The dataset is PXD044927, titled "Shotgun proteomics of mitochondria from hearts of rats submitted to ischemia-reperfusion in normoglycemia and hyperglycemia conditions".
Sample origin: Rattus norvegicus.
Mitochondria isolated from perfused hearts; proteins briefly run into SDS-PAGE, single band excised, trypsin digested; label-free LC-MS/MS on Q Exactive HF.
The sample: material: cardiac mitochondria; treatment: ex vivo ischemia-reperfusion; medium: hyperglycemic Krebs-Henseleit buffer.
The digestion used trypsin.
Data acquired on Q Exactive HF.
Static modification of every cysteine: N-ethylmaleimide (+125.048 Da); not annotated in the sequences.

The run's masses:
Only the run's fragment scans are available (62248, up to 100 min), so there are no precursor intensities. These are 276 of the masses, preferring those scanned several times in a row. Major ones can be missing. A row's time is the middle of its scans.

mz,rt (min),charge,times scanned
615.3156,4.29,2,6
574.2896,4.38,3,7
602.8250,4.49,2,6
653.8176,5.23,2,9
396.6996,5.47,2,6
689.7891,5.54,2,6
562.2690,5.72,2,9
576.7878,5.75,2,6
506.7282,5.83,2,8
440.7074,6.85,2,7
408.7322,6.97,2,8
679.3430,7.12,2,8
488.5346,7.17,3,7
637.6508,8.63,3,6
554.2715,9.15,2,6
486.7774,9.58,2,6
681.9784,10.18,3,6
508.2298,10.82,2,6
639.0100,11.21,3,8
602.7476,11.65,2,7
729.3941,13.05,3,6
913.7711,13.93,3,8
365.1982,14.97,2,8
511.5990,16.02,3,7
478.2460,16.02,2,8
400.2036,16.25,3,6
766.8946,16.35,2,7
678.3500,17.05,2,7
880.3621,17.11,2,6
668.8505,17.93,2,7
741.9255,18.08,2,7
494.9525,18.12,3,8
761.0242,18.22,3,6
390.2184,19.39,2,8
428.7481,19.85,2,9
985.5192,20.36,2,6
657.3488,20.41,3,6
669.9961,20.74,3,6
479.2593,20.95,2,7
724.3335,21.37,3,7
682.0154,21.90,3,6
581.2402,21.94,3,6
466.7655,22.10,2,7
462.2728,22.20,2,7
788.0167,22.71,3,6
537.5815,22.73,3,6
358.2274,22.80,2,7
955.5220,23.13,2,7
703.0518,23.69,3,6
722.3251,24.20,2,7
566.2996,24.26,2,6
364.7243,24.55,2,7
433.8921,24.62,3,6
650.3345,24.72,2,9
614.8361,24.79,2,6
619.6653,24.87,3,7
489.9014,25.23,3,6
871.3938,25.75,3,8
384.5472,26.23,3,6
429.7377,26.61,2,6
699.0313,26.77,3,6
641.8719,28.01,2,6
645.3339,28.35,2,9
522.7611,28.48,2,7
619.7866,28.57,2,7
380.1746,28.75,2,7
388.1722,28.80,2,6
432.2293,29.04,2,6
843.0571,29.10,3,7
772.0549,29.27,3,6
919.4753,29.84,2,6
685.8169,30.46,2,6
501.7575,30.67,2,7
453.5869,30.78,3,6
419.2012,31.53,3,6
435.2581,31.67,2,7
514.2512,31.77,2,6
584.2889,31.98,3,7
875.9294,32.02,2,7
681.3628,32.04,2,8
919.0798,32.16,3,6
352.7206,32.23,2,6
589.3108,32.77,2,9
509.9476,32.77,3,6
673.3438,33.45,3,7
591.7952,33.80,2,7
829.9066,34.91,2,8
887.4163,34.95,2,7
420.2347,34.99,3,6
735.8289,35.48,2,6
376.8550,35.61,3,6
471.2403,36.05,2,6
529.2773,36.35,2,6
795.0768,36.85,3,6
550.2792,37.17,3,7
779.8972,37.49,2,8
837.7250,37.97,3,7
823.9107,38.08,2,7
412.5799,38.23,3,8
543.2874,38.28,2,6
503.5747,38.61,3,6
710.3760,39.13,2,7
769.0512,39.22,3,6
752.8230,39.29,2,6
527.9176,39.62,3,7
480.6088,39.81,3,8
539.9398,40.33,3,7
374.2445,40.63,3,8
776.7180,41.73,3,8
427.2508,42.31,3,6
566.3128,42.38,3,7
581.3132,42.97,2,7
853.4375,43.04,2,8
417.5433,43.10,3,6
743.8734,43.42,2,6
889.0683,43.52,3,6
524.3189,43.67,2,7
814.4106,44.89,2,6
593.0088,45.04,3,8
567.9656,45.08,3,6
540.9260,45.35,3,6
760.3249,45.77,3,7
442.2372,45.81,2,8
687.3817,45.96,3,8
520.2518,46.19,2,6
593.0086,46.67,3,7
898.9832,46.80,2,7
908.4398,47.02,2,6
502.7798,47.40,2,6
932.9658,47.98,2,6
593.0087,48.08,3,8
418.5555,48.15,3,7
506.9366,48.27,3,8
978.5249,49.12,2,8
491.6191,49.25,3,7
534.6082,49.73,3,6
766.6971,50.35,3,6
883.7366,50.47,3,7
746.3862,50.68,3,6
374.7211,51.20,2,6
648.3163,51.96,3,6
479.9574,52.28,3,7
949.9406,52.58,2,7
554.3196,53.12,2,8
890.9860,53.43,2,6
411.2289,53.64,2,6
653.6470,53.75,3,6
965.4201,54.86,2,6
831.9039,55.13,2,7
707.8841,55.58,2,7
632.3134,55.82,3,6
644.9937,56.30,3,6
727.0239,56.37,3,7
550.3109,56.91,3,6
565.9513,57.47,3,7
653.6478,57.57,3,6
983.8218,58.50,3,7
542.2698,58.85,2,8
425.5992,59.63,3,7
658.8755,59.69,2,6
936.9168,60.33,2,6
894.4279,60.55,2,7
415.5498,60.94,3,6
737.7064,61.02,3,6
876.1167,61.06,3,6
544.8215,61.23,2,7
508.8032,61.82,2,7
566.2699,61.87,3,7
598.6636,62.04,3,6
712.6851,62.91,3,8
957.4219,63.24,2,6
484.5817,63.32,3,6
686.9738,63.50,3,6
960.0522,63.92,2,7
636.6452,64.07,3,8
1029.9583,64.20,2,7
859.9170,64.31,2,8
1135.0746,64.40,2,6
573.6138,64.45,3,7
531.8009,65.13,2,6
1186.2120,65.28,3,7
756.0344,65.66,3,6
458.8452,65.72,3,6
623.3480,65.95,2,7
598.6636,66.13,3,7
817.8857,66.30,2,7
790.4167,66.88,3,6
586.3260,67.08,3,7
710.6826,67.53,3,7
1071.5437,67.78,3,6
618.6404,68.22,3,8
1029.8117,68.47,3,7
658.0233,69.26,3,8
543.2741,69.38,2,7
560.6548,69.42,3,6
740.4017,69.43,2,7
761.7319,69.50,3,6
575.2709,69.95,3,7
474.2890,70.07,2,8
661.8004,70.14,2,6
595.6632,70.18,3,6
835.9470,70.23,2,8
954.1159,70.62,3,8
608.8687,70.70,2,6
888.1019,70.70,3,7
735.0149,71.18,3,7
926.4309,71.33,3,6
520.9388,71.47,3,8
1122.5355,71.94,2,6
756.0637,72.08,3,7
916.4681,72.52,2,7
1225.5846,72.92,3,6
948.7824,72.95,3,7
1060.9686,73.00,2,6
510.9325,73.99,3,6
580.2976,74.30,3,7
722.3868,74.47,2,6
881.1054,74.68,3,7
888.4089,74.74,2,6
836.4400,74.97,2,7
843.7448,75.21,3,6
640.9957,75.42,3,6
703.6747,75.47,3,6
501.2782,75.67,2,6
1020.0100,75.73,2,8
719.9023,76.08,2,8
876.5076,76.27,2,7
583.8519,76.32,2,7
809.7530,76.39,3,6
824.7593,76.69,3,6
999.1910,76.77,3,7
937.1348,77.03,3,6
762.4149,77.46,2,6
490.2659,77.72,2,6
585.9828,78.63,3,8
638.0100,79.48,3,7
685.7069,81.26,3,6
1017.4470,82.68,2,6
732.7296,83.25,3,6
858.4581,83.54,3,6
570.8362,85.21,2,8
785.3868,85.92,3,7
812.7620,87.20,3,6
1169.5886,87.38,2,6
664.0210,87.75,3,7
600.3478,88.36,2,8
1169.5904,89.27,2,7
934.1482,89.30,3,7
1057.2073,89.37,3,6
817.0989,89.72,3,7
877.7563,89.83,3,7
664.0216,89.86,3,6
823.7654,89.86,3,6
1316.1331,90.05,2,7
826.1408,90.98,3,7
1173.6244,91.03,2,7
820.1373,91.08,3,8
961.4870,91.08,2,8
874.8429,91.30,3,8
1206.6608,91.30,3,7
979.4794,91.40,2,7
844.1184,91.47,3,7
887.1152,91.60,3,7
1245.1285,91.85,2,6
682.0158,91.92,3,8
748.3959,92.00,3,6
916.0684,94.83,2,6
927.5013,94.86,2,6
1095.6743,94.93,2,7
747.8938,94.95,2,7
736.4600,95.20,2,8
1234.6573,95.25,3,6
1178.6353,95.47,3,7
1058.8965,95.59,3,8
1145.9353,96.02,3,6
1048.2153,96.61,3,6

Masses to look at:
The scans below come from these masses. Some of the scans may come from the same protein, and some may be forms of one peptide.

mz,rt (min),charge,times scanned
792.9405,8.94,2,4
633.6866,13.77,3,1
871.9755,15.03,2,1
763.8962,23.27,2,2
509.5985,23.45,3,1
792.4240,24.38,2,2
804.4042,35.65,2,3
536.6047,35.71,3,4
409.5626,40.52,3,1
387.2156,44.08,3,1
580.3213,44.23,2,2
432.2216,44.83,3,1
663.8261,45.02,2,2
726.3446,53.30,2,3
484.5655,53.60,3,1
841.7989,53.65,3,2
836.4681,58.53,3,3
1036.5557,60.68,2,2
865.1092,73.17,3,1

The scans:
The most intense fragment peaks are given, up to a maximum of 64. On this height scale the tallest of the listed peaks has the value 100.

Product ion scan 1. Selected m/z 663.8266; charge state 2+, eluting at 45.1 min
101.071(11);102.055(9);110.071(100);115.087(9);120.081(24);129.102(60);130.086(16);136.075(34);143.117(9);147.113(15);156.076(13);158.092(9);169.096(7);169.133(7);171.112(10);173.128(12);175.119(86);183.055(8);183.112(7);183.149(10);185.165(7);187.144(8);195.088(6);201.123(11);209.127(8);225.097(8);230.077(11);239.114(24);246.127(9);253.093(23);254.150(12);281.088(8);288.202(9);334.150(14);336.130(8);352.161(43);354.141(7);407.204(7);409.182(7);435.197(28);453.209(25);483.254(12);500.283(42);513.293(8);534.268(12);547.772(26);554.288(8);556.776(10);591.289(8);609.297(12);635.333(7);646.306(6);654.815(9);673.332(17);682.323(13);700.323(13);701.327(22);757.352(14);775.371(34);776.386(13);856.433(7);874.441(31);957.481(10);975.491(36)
Hits:
1. VDHTVGW[Dioxidation]PLDR	0.90
Fragment matches:
* 110.071 = immonium H
* 158.092 = y1-NH3+
* 173.128 = internal-TV-CO
* 175.119 = y1+
* 183.112 = internal-TV-H2O
* 201.123 = internal-TV
* 225.097 = internal-DH-CO
* 239.114 = internal-HT
* 253.093 = internal-DH
* 334.150 = b3-H2O+
* 336.130 = internal-DHT-H2O
* 352.161 = b3+
* 354.141 = internal-DHT
* 435.197 = b4-H2O+
* 453.209 = b4+
* 483.254 = y4-NH3+
* 500.283 = y4+
* 534.268 = b5-H2O+
* 547.772 = y9-H2O++
* 556.776 = y9++
* 591.289 = b6-H2O+
* 609.297 = b6+
* 654.815 = p-H2O++
* 701.327 = y5-NH3+
* 775.371 = y6+
* 856.433 = y7-H2O+
* 874.441 = y7+
* 957.481 = y8-H2O+
* 975.491 = y8+

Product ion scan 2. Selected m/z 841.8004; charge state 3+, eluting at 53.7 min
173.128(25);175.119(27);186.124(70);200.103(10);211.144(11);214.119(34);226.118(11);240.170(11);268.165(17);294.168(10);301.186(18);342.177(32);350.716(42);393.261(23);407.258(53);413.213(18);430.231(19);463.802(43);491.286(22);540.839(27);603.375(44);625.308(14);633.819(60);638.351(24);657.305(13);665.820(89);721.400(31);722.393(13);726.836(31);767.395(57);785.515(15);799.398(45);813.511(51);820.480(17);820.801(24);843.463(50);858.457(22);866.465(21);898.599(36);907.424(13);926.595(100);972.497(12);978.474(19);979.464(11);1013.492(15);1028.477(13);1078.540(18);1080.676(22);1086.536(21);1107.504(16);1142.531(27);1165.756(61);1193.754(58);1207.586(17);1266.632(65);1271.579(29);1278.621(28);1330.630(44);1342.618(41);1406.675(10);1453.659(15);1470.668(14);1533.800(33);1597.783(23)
Hits:
1. HRIPVPILPGLPM[Oxidation]NNHGNYIVR	0.99
Fragment matches:
* 175.119 = y1+
* 211.144 = internal-IP
* 268.165 = internal-LPG
* 294.168 = b2+
* 350.716 = b6++
* 407.258 = b3+
* 463.802 = b8++
* 540.839 = b10++
* 603.375 = b5+
* 633.819 = y11-CH4SO++
* 657.305 = y11-NH3++
* 665.820 = y11++
* 721.400 = y6+
* 785.515 = a7+
* 799.398 = y14++
* 813.511 = b7+
* 858.457 = y7+
* 898.599 = a8+
* 926.595 = b8+
* 972.497 = y8+
* 1080.676 = b10+
* 1086.536 = y9+
* 1165.756 = a11+
* 1193.754 = b11+
* 1266.632 = y11-CH4SO+
* 1330.630 = y11+
* 1533.800 = y14-CH4SO+
* 1597.783 = y14+
Probable second peptide in the scan: NVQAEEM[Oxidation]VEFSSGLK/2 at m/z 842.40, with b2+ 214.119, b3+ 342.177, b4+ 413.213, y5+ 491.286, y6+ 638.351, y7+ 767.395, y8+ 866.465, y9+ 1013.492, y11+ 1271.579, y12+ 1342.618

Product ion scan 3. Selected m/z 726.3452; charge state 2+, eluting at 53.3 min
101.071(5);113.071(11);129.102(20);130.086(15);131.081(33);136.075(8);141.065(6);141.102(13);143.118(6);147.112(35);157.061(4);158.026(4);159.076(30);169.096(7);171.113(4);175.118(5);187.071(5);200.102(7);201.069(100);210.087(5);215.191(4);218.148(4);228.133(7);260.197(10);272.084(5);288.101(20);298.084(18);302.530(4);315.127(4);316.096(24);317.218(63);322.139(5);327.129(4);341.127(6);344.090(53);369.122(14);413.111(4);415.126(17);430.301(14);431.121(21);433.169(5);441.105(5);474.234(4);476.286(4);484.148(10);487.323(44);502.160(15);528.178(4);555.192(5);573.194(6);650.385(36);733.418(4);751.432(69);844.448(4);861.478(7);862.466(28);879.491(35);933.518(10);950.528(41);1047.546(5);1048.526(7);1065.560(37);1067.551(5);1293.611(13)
Hits:
1. ASCDAQTYGIGLK	0.99
Fragment matches:
* 101.071 = immonium Q
* 129.102 = y1-H2O+
* 130.086 = y1-NH3+
* 131.081 = a2+
* 136.075 = immonium Y
* 141.065 = b2-H2O+
* 143.118 = internal-GI-CO
* 147.112 = y1+
* 159.076 = b2+
* 171.113 = internal-GI
* 187.071 = internal-DA
* 200.102 = internal-AQ
* 228.133 = internal-GIG
* 260.197 = y2+
* 288.101 = internal-SC-CO
* 298.084 = internal-SC-H2O
* 315.127 = internal-DAQ
* 316.096 = internal-SC
* 317.218 = y3+
* 322.139 = internal-TYG
* 344.090 = internal-CD
* 369.122 = b3-H2O+
* 413.111 = internal-SCD-H2O
* 415.126 = internal-CDA
* 430.301 = y4+
* 431.121 = internal-SCD
* 484.148 = b4-H2O+
* 487.323 = y5+
* 502.160 = b4+
* 573.194 = b5+
* 650.385 = y6+
* 733.418 = y7-H2O+
* 751.432 = y7+
* 861.478 = y8-H2O+
* 862.466 = y8-NH3+
* 879.491 = y8+
* 950.528 = y9+
* 1047.546 = y10-H2O+
* 1048.526 = y10-NH3+
* 1065.560 = y10+
* 1293.611 = y11+

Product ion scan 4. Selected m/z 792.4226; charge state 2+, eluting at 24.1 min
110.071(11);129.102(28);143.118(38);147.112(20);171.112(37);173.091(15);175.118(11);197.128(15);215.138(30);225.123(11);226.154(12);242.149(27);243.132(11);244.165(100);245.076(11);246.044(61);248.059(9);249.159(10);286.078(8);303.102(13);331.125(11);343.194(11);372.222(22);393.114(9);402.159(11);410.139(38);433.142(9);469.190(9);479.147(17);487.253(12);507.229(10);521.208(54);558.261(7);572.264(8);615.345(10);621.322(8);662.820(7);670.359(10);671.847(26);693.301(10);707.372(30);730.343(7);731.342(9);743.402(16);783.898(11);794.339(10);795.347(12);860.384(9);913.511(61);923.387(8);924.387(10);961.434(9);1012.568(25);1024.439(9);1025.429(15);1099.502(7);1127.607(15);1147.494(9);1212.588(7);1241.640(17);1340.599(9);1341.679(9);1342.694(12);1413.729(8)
Hits:
1. GIATNDVGIQKDGAPK	0.99
Fragment matches:
* 129.102 = y1-H2O+
* 143.118 = a2+
* 147.112 = y1+
* 171.112 = b2+
* 173.091 = internal-AT
* 226.154 = y2-H2O+
* 242.149 = b3+
* 244.165 = y2+
* 331.125 = internal-TND
* 343.194 = b4+
* 372.222 = y4+
* 402.159 = internal-ATND
* 487.253 = y5+
* 572.264 = b6+
* 615.345 = y6+
* 621.322 = y12++
* 671.847 = y13++
* 707.372 = y14++
* 743.402 = y7+
* 783.898 = p-NH3++
* 913.511 = y9+
* 1012.568 = y10+
* 1127.607 = y11+
* 1241.640 = y12+
* 1342.694 = y13+
* 1413.729 = y14+
Probable second peptide in the scan: ELEDATETADAM[Oxidation]NR/2 at m/z 791.34, with y1+ 175.118, b2+ 243.132, y4+ 507.229, y6+ 693.301, y7+ 794.339, y8+ 923.387, y9+ 1024.439

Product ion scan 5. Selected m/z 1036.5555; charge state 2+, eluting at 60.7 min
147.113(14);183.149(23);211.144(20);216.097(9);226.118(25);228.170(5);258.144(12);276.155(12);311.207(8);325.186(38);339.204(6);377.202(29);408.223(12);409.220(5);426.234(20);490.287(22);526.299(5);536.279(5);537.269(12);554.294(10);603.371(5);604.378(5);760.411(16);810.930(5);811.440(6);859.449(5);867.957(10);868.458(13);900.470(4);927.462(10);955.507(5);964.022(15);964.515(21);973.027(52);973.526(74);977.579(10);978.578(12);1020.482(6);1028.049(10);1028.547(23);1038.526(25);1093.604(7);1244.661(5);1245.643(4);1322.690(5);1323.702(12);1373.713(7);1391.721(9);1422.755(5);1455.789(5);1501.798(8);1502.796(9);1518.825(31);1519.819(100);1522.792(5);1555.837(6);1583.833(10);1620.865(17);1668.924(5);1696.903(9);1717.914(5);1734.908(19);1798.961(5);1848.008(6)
Hits:
1. GAPLNTPVTEDRFAILTEK	0.99
Fragment matches:
* 147.113 = y1+
* 226.118 = b3+
* 258.144 = y2-H2O+
* 276.155 = y2+
* 311.207 = a4+
* 325.186 = internal-PLN
* 339.204 = b4+
* 377.202 = y3+
* 426.234 = internal-PLNT
* 490.287 = y4+
* 526.299 = a6+
* 536.279 = b6-H2O+
* 537.269 = b6-NH3+
* 554.294 = b6+
* 603.371 = y5+
* 964.022 = y17-NH3++
* 964.515 = y17-NH3++ iso1
* 977.579 = y8+
* 978.578 = y8+ iso1
* 1028.049 = p-NH3++
* 1028.547 = p-NH3++ iso1
* 1322.690 = y11+
* 1501.798 = y13-NH3+
* 1502.796 = y13-NH3+ iso1
* 1518.825 = y13+

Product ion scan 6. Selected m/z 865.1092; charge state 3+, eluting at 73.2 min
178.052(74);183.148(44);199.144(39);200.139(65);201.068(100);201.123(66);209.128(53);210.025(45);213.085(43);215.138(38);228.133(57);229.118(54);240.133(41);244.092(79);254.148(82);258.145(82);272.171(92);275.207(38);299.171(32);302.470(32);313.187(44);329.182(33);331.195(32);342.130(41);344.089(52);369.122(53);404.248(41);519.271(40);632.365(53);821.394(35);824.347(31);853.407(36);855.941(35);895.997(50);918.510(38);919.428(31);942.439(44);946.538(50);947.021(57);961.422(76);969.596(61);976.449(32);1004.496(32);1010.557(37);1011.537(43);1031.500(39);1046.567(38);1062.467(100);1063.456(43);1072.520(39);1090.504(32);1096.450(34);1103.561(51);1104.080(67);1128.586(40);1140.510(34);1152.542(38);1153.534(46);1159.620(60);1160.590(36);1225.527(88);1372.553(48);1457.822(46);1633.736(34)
Hits:
1. ASCDAQTYGIGLKELWVIDEKK isolated at M+1	0.80
2. ASCDAQ[Deamidated]TYGIGLKELWVIDEKK	0.10
A deamidated peptide is hard to tell from a heavier isotope of the unmodified one.
Fragment matches, assuming the first:
* 275.207 = y2+
* 369.122 = b3-H2O+
* 404.248 = y3+
* 519.271 = y4+
* 632.365 = y5+
* 895.997 = y15++
* 946.538 = y16++
* 1010.557 = y17++
* 1159.620 = y9+
* 1457.822 = y12+

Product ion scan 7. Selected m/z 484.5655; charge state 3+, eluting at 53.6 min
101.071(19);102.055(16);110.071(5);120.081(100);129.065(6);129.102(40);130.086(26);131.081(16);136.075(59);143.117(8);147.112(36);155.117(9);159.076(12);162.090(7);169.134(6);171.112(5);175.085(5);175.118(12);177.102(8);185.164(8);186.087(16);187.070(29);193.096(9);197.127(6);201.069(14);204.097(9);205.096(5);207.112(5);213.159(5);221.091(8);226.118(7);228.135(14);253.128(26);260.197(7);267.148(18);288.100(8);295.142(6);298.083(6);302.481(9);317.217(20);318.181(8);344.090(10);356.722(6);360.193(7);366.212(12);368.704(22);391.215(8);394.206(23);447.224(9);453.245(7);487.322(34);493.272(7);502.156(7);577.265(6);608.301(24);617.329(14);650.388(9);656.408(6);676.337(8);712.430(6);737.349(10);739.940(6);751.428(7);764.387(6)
The same neutral mass as scan 3, in a different charge state and at about the same time. Shared peaks include scan 3's b2+, b4+, y1+, y2+, y3+, y5+, y6+ and y7+.
Hits:
1. ASCDAQTYGIGLK	0.99
Fragment matches:
* 101.071 = immonium Q
* 129.102 = y1-H2O+
* 130.086 = y1-NH3+
* 131.081 = a2+
* 136.075 = immonium Y
* 147.112 = y1+
* 159.076 = b2+
* 228.135 = internal-GIG
* 260.197 = y2+
* 317.217 = y3+
* 487.322 = y5+
* 502.156 = b4+
* 650.388 = y6+
* 751.428 = y7+

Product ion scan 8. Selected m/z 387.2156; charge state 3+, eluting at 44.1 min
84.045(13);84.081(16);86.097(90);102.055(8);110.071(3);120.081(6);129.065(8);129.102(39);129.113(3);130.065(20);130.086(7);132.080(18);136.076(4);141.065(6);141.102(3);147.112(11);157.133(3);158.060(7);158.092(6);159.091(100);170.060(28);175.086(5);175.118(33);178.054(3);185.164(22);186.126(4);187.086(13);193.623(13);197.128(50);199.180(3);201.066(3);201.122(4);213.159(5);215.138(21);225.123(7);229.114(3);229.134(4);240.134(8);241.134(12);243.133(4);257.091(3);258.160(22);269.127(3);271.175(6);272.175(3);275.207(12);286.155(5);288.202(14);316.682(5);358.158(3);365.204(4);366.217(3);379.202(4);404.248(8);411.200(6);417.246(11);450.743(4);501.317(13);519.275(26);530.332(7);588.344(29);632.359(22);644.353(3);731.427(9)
Hits:
1. ELWVIDEKK	0.99
Fragment matches:
* 84.045 = immonium E-H2O
* 84.081 = immonium K-NH3
* 86.097 = immonium L/I
* 102.055 = a1+
* 129.102 = y1-H2O+
* 130.086 = y1-NH3+
* 147.112 = y1+
* 159.091 = immonium W
* 185.164 = internal-VI-CO
* 193.623 = y3-H2O++
* 213.159 = internal-VI
* 215.138 = a2+
* 225.123 = b2-H2O+
* 243.133 = b2+
* 258.160 = internal-WV-CO
* 275.207 = y2+
* 286.155 = internal-WV
* 316.682 = y5++
* 358.158 = internal-IDE
* 366.217 = y6++
* 404.248 = y3+
* 411.200 = b3-H2O+
* 450.743 = y7-NH3++
* 519.275 = y4+
* 632.359 = y5+
* 731.427 = y6+

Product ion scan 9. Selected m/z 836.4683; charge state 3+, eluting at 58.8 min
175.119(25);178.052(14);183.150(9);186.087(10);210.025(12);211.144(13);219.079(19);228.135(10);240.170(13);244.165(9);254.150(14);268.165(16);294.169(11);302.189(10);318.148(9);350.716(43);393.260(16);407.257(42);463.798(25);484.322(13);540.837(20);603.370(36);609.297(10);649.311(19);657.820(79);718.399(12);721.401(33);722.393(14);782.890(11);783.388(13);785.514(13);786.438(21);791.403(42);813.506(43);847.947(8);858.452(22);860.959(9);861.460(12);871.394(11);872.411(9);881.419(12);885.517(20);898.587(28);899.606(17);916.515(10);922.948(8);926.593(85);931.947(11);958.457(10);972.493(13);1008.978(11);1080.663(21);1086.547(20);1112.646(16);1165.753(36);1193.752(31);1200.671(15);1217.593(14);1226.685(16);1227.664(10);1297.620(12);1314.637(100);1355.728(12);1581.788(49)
Compared with scan 2, the neutral mass is about 16.00 Da lighter. The peaks in common include scan 2's b10+, b10++, b11+, y1+, y6+, y7+, y8+ and y9+. Moved by the same mass, divided by the ion's charge: scan 2's y11+ to 1314.637, y11++ to 657.820, y14+ to 1581.788, y14++ to 791.403.
Hits:
1. HRIPVPILPGLPMNNHGNYIVR	0.99
Fragment matches:
* 175.119 = y1+
* 183.150 = internal-IP-CO
* 211.144 = internal-IP
* 268.165 = internal-LPG
* 294.169 = b2+
* 302.189 = b5++
* 350.716 = b6++
* 407.257 = b3+
* 463.798 = b8++
* 540.837 = b10++
* 603.370 = b5+
* 609.297 = y10++
* 649.311 = y11-NH3++
* 657.820 = y11++
* 721.401 = y6+
* 782.890 = y14-NH3++
* 783.388 = y14-NH3++ iso1
* 785.514 = a7+
* 791.403 = y14++
* 813.506 = b7+
* 847.947 = y15++
* 858.452 = y7+
* 926.593 = b8+
* 972.493 = y8+
* 1080.663 = b10+
* 1086.547 = y9+
* 1165.753 = a11+
* 1193.752 = b11+
* 1217.593 = y10+
* 1297.620 = y11-NH3+
* 1314.637 = y11+
* 1581.788 = y14+

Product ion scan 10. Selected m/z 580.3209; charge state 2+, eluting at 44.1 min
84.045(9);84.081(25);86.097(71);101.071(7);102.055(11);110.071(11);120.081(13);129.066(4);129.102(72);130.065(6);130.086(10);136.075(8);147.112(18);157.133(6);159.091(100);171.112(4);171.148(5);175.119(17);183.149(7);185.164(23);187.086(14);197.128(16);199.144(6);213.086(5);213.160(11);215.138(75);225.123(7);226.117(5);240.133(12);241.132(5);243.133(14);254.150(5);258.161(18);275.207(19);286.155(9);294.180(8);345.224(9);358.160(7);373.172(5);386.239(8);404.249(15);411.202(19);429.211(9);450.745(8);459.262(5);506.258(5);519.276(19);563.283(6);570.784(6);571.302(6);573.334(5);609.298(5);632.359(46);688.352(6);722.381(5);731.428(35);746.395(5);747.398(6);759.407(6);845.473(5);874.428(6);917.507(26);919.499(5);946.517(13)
The same neutral mass as scan 8, in a different charge state and at about the same time. Recurring here: that scan's b2+, y1+, y2+, y3+, y4+, y5+ and y6+.
Hits:
1. ELWVIDEKK	0.99
Fragment matches:
* 84.045 = immonium E-H2O
* 84.081 = immonium K-NH3
* 86.097 = immonium L/I
* 102.055 = a1+
* 129.102 = y1-H2O+
* 130.086 = y1-NH3+
* 147.112 = y1+
* 159.091 = immonium W
* 185.164 = internal-VI-CO
* 213.160 = internal-VI
* 215.138 = a2+
* 225.123 = b2-H2O+
* 243.133 = b2+
* 258.161 = internal-WV-CO
* 275.207 = y2+
* 286.155 = internal-WV
* 358.160 = internal-IDE
* 373.172 = internal-DEK
* 386.239 = y3-H2O+
* 404.249 = y3+
* 411.202 = b3-H2O+
* 429.211 = b3+
* 450.745 = y7-NH3++
* 459.262 = y7++
* 519.276 = y4+
* 632.359 = y5+
* 731.428 = y6+
* 917.507 = y7+

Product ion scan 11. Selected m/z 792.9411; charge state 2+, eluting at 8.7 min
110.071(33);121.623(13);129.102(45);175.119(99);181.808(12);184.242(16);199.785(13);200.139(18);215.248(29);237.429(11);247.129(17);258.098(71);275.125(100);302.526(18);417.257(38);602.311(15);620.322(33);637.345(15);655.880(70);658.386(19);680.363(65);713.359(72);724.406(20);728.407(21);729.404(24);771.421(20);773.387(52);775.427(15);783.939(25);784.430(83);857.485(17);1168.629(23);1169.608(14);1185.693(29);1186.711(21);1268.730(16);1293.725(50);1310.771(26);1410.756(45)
Hits:
1. HHPSIRPTLEGGKR	0.90
Fragment matches:
* 110.071 = immonium H
* 175.119 = y1+
* 247.129 = a2+
* 275.125 = b2+
* 417.257 = y4+
* 655.880 = y12++
* 724.406 = y13++
* 783.939 = p-H2O++
* 784.430 = p-NH3++
* 857.485 = y8+
* 1168.629 = b10+
* 1293.725 = y12-NH3+
* 1310.771 = y12+
* 1410.756 = b13+

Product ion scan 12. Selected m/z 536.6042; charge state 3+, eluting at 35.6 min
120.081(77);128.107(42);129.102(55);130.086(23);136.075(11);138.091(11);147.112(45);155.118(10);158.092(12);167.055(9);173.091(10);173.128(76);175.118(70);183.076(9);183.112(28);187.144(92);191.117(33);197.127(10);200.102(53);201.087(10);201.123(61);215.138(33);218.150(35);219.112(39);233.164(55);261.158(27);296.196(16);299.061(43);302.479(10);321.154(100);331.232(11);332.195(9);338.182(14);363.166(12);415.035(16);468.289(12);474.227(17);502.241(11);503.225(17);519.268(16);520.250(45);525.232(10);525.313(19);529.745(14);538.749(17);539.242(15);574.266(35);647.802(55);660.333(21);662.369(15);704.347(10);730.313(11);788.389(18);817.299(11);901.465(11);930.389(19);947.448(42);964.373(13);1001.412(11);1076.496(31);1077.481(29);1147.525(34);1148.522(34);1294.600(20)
Hits:
1. VTIFAEGCHGHLAK	0.99
Fragment matches:
* 120.081 = immonium F
* 129.102 = y1-H2O+
* 130.086 = y1-NH3+
* 147.112 = y1+
* 173.128 = a2+
* 183.112 = b2-H2O+
* 201.123 = b2+
* 218.150 = y2+
* 296.196 = b3-H2O+
* 331.232 = y3+
* 332.195 = internal-IFA
* 468.289 = y4+
* 474.227 = y8++
* 525.313 = y5+
* 529.745 = y9-H2O++
* 538.749 = y9++
* 574.266 = y10++
* 647.802 = y11++
* 662.369 = y6+
* 704.347 = y12++
* 947.448 = y8+
* 1076.496 = y9+
* 1147.525 = y10+
* 1148.522 = y10+ iso1
* 1294.600 = y11+

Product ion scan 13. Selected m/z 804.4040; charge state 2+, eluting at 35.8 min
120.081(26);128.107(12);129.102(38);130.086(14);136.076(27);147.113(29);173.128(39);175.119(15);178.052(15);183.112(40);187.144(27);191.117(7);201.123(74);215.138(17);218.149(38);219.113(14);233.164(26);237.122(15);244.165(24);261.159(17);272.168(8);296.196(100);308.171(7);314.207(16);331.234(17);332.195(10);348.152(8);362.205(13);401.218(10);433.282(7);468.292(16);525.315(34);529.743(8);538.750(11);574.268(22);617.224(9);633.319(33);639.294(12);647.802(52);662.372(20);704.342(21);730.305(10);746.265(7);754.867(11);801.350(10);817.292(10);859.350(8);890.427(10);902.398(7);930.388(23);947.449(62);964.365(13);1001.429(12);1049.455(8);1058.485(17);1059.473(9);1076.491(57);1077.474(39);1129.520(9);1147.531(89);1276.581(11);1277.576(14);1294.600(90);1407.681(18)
Same neutral mass as scan 12, in a different charge state and at about the same time. Shared peaks include that scan's y8+, y9+, y9++, y10+, y10++, y11+, y11++ and y12++.
Hits:
1. VTIFAEGCHGHLAK	0.99
Fragment matches:
* 120.081 = immonium F
* 129.102 = y1-H2O+
* 130.086 = y1-NH3+
* 147.113 = y1+
* 173.128 = a2+
* 183.112 = b2-H2O+
* 187.144 = internal-TI-CO
* 191.117 = internal-FA-CO
* 201.123 = b2+
* 215.138 = internal-TI
* 218.149 = y2+
* 219.113 = internal-FA
* 233.164 = internal-IF-CO
* 261.159 = internal-IF
* 296.196 = b3-H2O+
* 308.171 = internal-GHL
* 314.207 = b3+
* 331.234 = y3+
* 332.195 = internal-IFA
* 348.152 = internal-FAE
* 362.205 = internal-TIF
* 468.292 = y4+
* 525.315 = y5+
* 529.743 = y9-H2O++
* 538.750 = y9++
* 574.268 = y10++
* 639.294 = b11++
* 647.802 = y11++
* 662.372 = y6+
* 704.342 = y12++
* 754.867 = y13++
* 890.427 = y7+
* 947.449 = y8+
* 1058.485 = y9-H2O+
* 1059.473 = y9-NH3+
* 1076.491 = y9+
* 1129.520 = y10-H2O+
* 1147.531 = y10+
* 1276.581 = y11-H2O+
* 1277.576 = b11+
* 1294.600 = y11+
* 1407.681 = y12+

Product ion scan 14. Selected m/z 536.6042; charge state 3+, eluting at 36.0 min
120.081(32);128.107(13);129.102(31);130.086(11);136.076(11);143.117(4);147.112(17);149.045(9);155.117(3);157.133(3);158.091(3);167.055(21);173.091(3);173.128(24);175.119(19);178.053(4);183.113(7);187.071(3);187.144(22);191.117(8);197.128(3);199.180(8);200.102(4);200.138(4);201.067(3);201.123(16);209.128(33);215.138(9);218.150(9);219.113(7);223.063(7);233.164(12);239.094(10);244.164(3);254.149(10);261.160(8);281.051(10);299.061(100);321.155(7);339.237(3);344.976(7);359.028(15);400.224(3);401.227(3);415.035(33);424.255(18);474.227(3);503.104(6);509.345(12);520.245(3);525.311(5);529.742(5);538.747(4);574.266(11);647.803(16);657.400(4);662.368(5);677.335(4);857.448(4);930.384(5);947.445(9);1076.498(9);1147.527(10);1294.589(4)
Same precursor as scan 12 and at about the same time. Shared peaks include that scan's y8+, y8++, y9+, y9++, y10+, y10++, y11+ and y11++.
Hits:
1. VTIFAEGCHGHLAK	0.99
Fragment matches:
* 120.081 = immonium F
* 129.102 = y1-H2O+
* 130.086 = y1-NH3+
* 147.112 = y1+
* 173.128 = a2+
* 183.113 = b2-H2O+
* 200.138 = y2-H2O+
* 201.123 = b2+
* 218.150 = y2+
* 474.227 = y8++
* 525.311 = y5+
* 529.742 = y9-H2O++
* 538.747 = y9++
* 574.266 = y10++
* 647.803 = y11++
* 662.368 = y6+
* 947.445 = y8+
* 1076.498 = y9+
* 1147.527 = y10+
* 1294.589 = y11+

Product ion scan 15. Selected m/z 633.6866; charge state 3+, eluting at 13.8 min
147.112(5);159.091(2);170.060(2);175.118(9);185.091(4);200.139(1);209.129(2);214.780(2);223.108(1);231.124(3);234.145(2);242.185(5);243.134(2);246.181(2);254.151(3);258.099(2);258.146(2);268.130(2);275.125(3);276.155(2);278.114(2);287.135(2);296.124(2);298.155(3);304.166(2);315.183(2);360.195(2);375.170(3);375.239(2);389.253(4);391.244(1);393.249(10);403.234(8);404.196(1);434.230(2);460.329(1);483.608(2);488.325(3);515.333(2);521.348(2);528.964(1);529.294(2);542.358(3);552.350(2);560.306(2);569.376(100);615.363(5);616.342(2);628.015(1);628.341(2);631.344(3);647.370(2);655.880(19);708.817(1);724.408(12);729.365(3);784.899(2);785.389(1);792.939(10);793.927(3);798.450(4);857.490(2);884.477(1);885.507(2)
Relative to scan 11, the neutral mass is about 314.17 Da heavier. Recurring here: that scan's y1+, y8+, y12++ and y13++.
Hits:
1. WKHHPSIRPTLEGGKR	0.90
Fragment matches:
* 159.091 = immonium W
* 175.118 = y1+
* 209.129 = y4++
* 298.155 = b2-NH3+
* 315.183 = b2+
* 434.230 = b3-H2O+
* 528.964 = y14+++
* 628.015 = p-NH3+++
* 647.370 = y12-NH3++
* 655.880 = y12++
* 724.408 = y13++
* 792.939 = y14++
* 857.490 = y8+

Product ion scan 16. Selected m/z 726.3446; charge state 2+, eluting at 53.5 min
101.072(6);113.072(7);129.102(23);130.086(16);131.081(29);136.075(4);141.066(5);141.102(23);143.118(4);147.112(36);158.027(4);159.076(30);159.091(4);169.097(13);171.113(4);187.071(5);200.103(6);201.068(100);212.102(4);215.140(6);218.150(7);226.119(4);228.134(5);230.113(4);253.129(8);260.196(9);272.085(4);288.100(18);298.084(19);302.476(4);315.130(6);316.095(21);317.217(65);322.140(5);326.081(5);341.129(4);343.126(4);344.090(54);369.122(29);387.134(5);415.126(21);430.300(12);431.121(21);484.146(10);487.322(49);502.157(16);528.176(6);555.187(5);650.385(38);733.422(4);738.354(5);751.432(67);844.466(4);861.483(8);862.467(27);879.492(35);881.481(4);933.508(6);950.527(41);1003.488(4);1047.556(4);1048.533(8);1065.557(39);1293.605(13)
The same neutral mass as scan 7, at another charge and at about the same time. The peaks in common include that scan's b2+, b4+, y1+, y2+, y3+, y5+, y6+ and y7+.
Hits:
1. ASCDAQTYGIGLK	0.99
Fragment matches:
* 101.072 = immonium Q
* 129.102 = y1-H2O+
* 130.086 = y1-NH3+
* 131.081 = a2+
* 136.075 = immonium Y
* 141.066 = b2-H2O+
* 143.118 = internal-GI-CO
* 147.112 = y1+
* 159.076 = b2+
* 171.113 = internal-GI
* 187.071 = internal-DA
* 200.103 = internal-AQ
* 212.102 = internal-QT-H2O
* 228.134 = internal-GIG
* 230.113 = internal-QT
* 260.196 = y2+
* 288.100 = internal-SC-CO
* 298.084 = internal-SC-H2O
* 315.130 = internal-DAQ
* 316.095 = internal-SC
* 317.217 = y3+
* 322.140 = internal-TYG
* 344.090 = internal-CD
* 369.122 = b3-H2O+
* 387.134 = b3+
* 415.126 = internal-CDA
* 430.300 = y4+
* 431.121 = internal-SCD
* 484.146 = b4-H2O+
* 487.322 = y5+
* 502.157 = b4+
* 555.187 = b5-H2O+
* 650.385 = y6+
* 733.422 = y7-H2O+
* 751.432 = y7+
* 861.483 = y8-H2O+
* 862.467 = y8-NH3+
* 879.492 = y8+
* 933.508 = y9-NH3+
* 950.527 = y9+
* 1048.533 = y10-NH3+
* 1065.557 = y10+
* 1293.605 = y11+

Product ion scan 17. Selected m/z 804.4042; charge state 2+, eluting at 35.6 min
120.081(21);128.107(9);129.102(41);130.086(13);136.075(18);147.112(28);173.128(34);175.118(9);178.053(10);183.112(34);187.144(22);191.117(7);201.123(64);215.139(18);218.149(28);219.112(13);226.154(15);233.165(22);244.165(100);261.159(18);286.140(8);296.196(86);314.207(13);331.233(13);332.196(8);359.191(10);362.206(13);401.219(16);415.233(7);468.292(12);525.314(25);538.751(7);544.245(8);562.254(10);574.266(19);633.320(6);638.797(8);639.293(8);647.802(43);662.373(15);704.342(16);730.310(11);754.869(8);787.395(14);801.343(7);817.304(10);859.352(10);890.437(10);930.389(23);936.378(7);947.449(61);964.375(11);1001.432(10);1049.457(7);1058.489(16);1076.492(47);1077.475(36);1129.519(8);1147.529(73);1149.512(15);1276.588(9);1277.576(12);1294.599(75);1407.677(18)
The same precursor as scan 13 and at about the same time. Recurring here: scan 13's y9++, y10+, y10++, y11+, y11++, y12+, y12++ and y13++.
Hits:
1. VTIFAEGCHGHLAK	0.99
Fragment matches:
* 120.081 = immonium F
* 129.102 = y1-H2O+
* 130.086 = y1-NH3+
* 147.112 = y1+
* 173.128 = a2+
* 183.112 = b2-H2O+
* 187.144 = internal-TI-CO
* 191.117 = internal-FA-CO
* 201.123 = b2+
* 215.139 = internal-TI
* 218.149 = y2+
* 219.112 = internal-FA
* 233.165 = internal-IF-CO
* 261.159 = internal-IF
* 296.196 = b3-H2O+
* 314.207 = b3+
* 331.233 = y3+
* 332.196 = internal-IFA
* 362.206 = internal-TIF
* 468.292 = y4+
* 525.314 = y5+
* 538.751 = y9++
* 574.266 = y10++
* 638.797 = y11-H2O++
* 639.293 = b11++
* 647.802 = y11++
* 662.373 = y6+
* 704.342 = y12++
* 754.869 = y13++
* 947.449 = y8+
* 1058.489 = y9-H2O+
* 1076.492 = y9+
* 1129.519 = y10-H2O+
* 1147.529 = y10+
* 1276.588 = y11-H2O+
* 1277.576 = b11+
* 1294.599 = y11+
* 1407.677 = y12+

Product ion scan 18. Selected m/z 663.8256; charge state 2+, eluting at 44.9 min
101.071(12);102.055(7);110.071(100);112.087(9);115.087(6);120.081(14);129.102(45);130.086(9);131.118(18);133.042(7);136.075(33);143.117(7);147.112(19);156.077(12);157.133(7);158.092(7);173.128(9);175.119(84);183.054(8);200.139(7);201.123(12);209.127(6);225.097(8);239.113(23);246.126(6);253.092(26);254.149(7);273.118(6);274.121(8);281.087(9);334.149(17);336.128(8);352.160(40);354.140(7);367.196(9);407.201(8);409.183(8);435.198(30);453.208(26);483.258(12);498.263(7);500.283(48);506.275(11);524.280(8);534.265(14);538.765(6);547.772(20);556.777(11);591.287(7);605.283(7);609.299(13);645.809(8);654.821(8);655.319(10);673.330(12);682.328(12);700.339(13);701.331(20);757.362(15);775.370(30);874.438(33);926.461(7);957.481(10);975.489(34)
Same precursor as scan 1 and at about the same time. The peaks in common include that scan's b4+, b6+, y1+, y4+, y6+, y7+, y8+ and y9++.
Hits:
1. VDHTVGW[Dioxidation]PLDR	0.90
Fragment matches:
* 110.071 = immonium H
* 112.087 = immonium R-NH3
* 158.092 = y1-NH3+
* 173.128 = internal-TV-CO
* 175.119 = y1+
* 201.123 = internal-TV
* 225.097 = internal-DH-CO
* 239.113 = internal-HT
* 253.092 = internal-DH
* 273.118 = y2-NH3+
* 334.149 = b3-H2O+
* 336.128 = internal-DHT-H2O
* 352.160 = b3+
* 354.140 = internal-DHT
* 435.198 = b4-H2O+
* 453.208 = b4+
* 483.258 = y4-NH3+
* 500.283 = y4+
* 534.265 = b5-H2O+
* 547.772 = y9-H2O++
* 556.777 = y9++
* 591.287 = b6-H2O+
* 605.283 = y10-H2O++
* 609.299 = b6+
* 654.821 = p-H2O++
* 655.319 = p-NH3++
* 700.339 = y5-H2O+
* 701.331 = y5-NH3+
* 757.362 = y6-H2O+
* 775.370 = y6+
* 874.438 = y7+
* 957.481 = y8-H2O+
* 975.489 = y8+

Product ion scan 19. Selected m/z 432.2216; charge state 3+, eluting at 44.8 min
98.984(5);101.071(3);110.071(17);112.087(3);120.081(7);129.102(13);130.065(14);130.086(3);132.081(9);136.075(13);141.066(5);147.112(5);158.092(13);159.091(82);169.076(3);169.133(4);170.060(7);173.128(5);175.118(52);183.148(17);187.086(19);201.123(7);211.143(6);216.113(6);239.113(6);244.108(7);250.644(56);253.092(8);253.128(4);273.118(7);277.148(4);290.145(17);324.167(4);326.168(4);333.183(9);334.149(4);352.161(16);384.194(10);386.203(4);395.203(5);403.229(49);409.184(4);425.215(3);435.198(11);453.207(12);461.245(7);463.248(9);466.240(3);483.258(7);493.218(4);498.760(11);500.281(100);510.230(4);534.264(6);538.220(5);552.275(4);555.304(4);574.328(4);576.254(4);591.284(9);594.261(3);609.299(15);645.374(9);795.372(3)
Compared with scan 18, this peptide measures about 31.99 Da lighter. Recurring here: scan 18's b3+, b4+, b6+, y1+ and y4+.
Hits:
1. VDHTVGWPLDR	0.99
Fragment matches:
* 110.071 = immonium H
* 112.087 = immonium R-NH3
* 158.092 = y1-NH3+
* 159.091 = immonium W
* 173.128 = internal-TV-CO
* 175.118 = y1+
* 183.148 = internal-PL-CO
* 201.123 = internal-TV
* 211.143 = internal-PL
* 216.113 = internal-GW-CO
* 239.113 = internal-HT
* 244.108 = internal-GW
* 250.644 = y4++
* 253.092 = internal-DH
* 273.118 = y2-NH3+
* 290.145 = y2+
* 324.167 = a3+
* 326.168 = internal-PLD
* 334.149 = b3-H2O+
* 352.161 = b3+
* 386.203 = y3-NH3+
* 395.203 = internal-HTVG
* 403.229 = y3+
* 425.215 = a4+
* 435.198 = b4-H2O+
* 453.207 = b4+
* 463.248 = y8-H2O++
* 483.258 = y4-NH3+
* 500.281 = y4+
* 534.264 = b5-H2O+
* 552.275 = b5+
* 591.284 = b6-H2O+
* 609.299 = b6+
* 795.372 = b7+

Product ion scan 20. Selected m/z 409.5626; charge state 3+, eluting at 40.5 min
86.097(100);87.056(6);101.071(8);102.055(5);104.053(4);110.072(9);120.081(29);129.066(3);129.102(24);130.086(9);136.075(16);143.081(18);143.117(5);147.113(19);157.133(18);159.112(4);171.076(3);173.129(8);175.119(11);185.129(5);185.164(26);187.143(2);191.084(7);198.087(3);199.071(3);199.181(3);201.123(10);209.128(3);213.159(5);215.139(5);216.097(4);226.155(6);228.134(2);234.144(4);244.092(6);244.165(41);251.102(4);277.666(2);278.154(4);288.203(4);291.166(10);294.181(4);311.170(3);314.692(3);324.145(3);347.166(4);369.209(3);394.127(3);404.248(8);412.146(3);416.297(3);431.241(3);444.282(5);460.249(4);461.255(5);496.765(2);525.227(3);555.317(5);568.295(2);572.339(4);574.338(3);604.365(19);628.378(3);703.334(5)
Hits:
1. ALNEGGLQSIPK	0.90
Fragment matches:
* 86.097 = immonium L/I
* 87.056 = immonium N
* 101.071 = immonium Q
* 102.055 = immonium E
* 129.102 = y1-H2O+
* 130.086 = y1-NH3+
* 147.113 = y1+
* 157.133 = a2+
* 185.129 = b2+
* 226.155 = y2-H2O+
* 228.134 = internal-GGL
* 244.092 = internal-EGG
* 244.165 = y2+
* 277.666 = y5-H2O++
* 444.282 = y4+
* 525.227 = b6-NH3+
* 555.317 = y5-NH3+
* 572.339 = y5+

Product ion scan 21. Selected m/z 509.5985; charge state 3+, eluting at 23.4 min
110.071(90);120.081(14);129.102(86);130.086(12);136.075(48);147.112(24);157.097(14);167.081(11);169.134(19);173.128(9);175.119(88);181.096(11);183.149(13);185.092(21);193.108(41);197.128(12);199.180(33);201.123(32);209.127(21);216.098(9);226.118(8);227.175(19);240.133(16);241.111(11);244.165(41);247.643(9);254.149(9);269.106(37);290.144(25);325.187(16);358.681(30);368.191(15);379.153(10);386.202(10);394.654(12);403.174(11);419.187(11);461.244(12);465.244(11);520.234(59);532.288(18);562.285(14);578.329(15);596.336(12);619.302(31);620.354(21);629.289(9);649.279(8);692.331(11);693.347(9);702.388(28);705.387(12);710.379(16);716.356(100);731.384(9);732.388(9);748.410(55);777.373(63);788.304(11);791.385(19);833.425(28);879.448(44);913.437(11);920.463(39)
Hits:
1. EKGAPLNTPVTEDR	0.99
Fragment matches:
* 175.119 = y1+
* 185.092 = b4-NH3++
* 226.118 = internal-GAP
* 240.133 = b2-H2O+
* 290.144 = y2+
* 325.187 = internal-PLN
* 358.681 = y6++
* 368.191 = b4-H2O+
* 386.202 = b4+
* 419.187 = y3+
* 465.244 = b5-H2O+
* 520.234 = y4+
* 562.285 = y10-H2O++
* 578.329 = b6-H2O+
* 596.336 = b6+
* 619.302 = y5+
* 693.347 = b7-NH3+
* 710.379 = b7+
* 716.356 = y6+
* 913.437 = y8-H2O+

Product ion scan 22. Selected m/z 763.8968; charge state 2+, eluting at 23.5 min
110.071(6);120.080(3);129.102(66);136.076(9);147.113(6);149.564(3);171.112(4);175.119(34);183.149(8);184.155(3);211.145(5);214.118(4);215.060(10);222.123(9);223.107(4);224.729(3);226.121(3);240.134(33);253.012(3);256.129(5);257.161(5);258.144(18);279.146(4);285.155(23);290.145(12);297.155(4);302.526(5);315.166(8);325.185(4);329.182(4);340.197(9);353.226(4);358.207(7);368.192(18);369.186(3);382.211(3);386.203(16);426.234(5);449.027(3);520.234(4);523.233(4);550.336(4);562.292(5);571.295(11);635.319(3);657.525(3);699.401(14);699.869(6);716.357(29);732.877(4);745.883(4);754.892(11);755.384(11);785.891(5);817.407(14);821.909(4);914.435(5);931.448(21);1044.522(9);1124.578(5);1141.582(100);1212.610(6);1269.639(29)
The same neutral mass as scan 21, in a different charge state and at about the same time. The peaks in common include scan 21's b4+, y1+, y2+, y4+ and y6+.
Hits:
1. EKGAPLNTPVTEDR	0.99
Fragment matches:
* 175.119 = y1+
* 183.149 = internal-PL-CO
* 211.145 = internal-PL
* 240.134 = b2-H2O+
* 257.161 = internal-KGA
* 258.144 = b2+
* 290.145 = y2+
* 297.155 = b3-H2O+
* 315.166 = b3+
* 325.185 = internal-PLN
* 329.182 = internal-LNT
* 358.207 = a4+
* 368.192 = b4-H2O+
* 386.203 = b4+
* 426.234 = internal-PLNT
* 520.234 = y4+
* 562.292 = y10-H2O++
* 571.295 = y10++
* 635.319 = y12++
* 716.357 = y6+
* 754.892 = p-H2O++
* 755.384 = p-NH3++
* 817.407 = y7+
* 931.448 = y8+
* 1044.522 = y9+
* 1141.582 = y10+
* 1212.610 = y11+
* 1269.639 = y12+

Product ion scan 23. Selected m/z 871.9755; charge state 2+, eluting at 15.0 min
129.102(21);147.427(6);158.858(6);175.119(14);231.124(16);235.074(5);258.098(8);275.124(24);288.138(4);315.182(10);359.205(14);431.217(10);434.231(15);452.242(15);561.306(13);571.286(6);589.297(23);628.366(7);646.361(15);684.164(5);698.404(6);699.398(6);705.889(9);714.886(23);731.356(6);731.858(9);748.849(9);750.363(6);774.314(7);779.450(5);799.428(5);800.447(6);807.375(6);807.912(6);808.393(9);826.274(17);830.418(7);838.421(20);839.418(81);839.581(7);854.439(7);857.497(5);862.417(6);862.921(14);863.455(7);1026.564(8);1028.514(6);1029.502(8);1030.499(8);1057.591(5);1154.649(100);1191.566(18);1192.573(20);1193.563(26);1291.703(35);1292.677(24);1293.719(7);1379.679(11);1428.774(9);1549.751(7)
Against scan 15, the neutral mass is about 156.10 Da lighter. The peaks in common include scan 15's b2+. Moved by the same mass, divided by the ion's charge: that scan's y13++ to 646.361 (y12++ here), y14++ to 714.886 (y13++ here).
Hits:
1. WKHHPSIRPTLEGGK	0.90
Fragment matches:
* 129.102 = y1-H2O+
* 315.182 = b2+
* 434.231 = b3-H2O+
* 452.242 = b3+
* 561.306 = b9-H2O++
* 571.286 = b4-H2O+
* 589.297 = b4+
* 646.361 = y12++
* 705.889 = y13-H2O++
* 714.886 = y13++
* 857.497 = y8+
* 863.455 = p-NH3++
* 1057.591 = y10+
* 1154.649 = y11+
* 1291.703 = y12+
* 1428.774 = y13+

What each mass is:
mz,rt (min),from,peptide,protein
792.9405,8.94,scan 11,HHPSIRPTLEGGKR,Etfdh
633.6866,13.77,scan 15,WKHHPSIRPTLEGGKR,Etfdh
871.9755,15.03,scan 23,WKHHPSIRPTLEGGK,Etfdh
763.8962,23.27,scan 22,EKGAPLNTPVTEDR,Etfdh
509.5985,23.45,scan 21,EKGAPLNTPVTEDR,Etfdh
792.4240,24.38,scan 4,GIATNDVGIQKDGAPK,Etfdh
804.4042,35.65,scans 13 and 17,VTIFAEGCHGHLAK,Etfdh
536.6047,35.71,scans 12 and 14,VTIFAEGCHGHLAK,Etfdh
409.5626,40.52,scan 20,ALNEGGLQSIPK,Etfdh
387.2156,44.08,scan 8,ELWVIDEKK,Etfdh
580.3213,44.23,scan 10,ELWVIDEKK,Etfdh
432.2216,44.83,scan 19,VDHTVGWPLDR,Etfdh
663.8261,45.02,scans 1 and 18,VDHTVGW[Dioxidation]PLDR,Etfdh
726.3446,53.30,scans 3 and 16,ASCDAQTYGIGLK,Etfdh
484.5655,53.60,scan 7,ASCDAQTYGIGLK,Etfdh
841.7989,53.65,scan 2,HRIPVPILPGLPM[Oxidation]NNHGNYIVR,Etfdh
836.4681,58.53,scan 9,HRIPVPILPGLPMNNHGNYIVR,Etfdh
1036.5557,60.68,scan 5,GAPLNTPVTEDRFAILTEK,Etfdh
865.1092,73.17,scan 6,ASCDAQTYGIGLKELWVIDEKK isolated at M+1 (uncertain),Etfdh

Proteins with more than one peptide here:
- Scans 1, 2, 3, 4, 5, 6, 7, 8, 9, 10, 11, 12, 13, 14, 15, 16, 17, 18, 19, 20, 21, 22 and 23: 13 peptides of Electron transfer flavoprotein-ubiquinone oxidoreductase, mitochondrial (Etfdh, Q6UPE1). These scans cover residues 132-174, 212-227, 240-253, 263-284, 290-300, 342-357 and 364-375 of its 616 residues.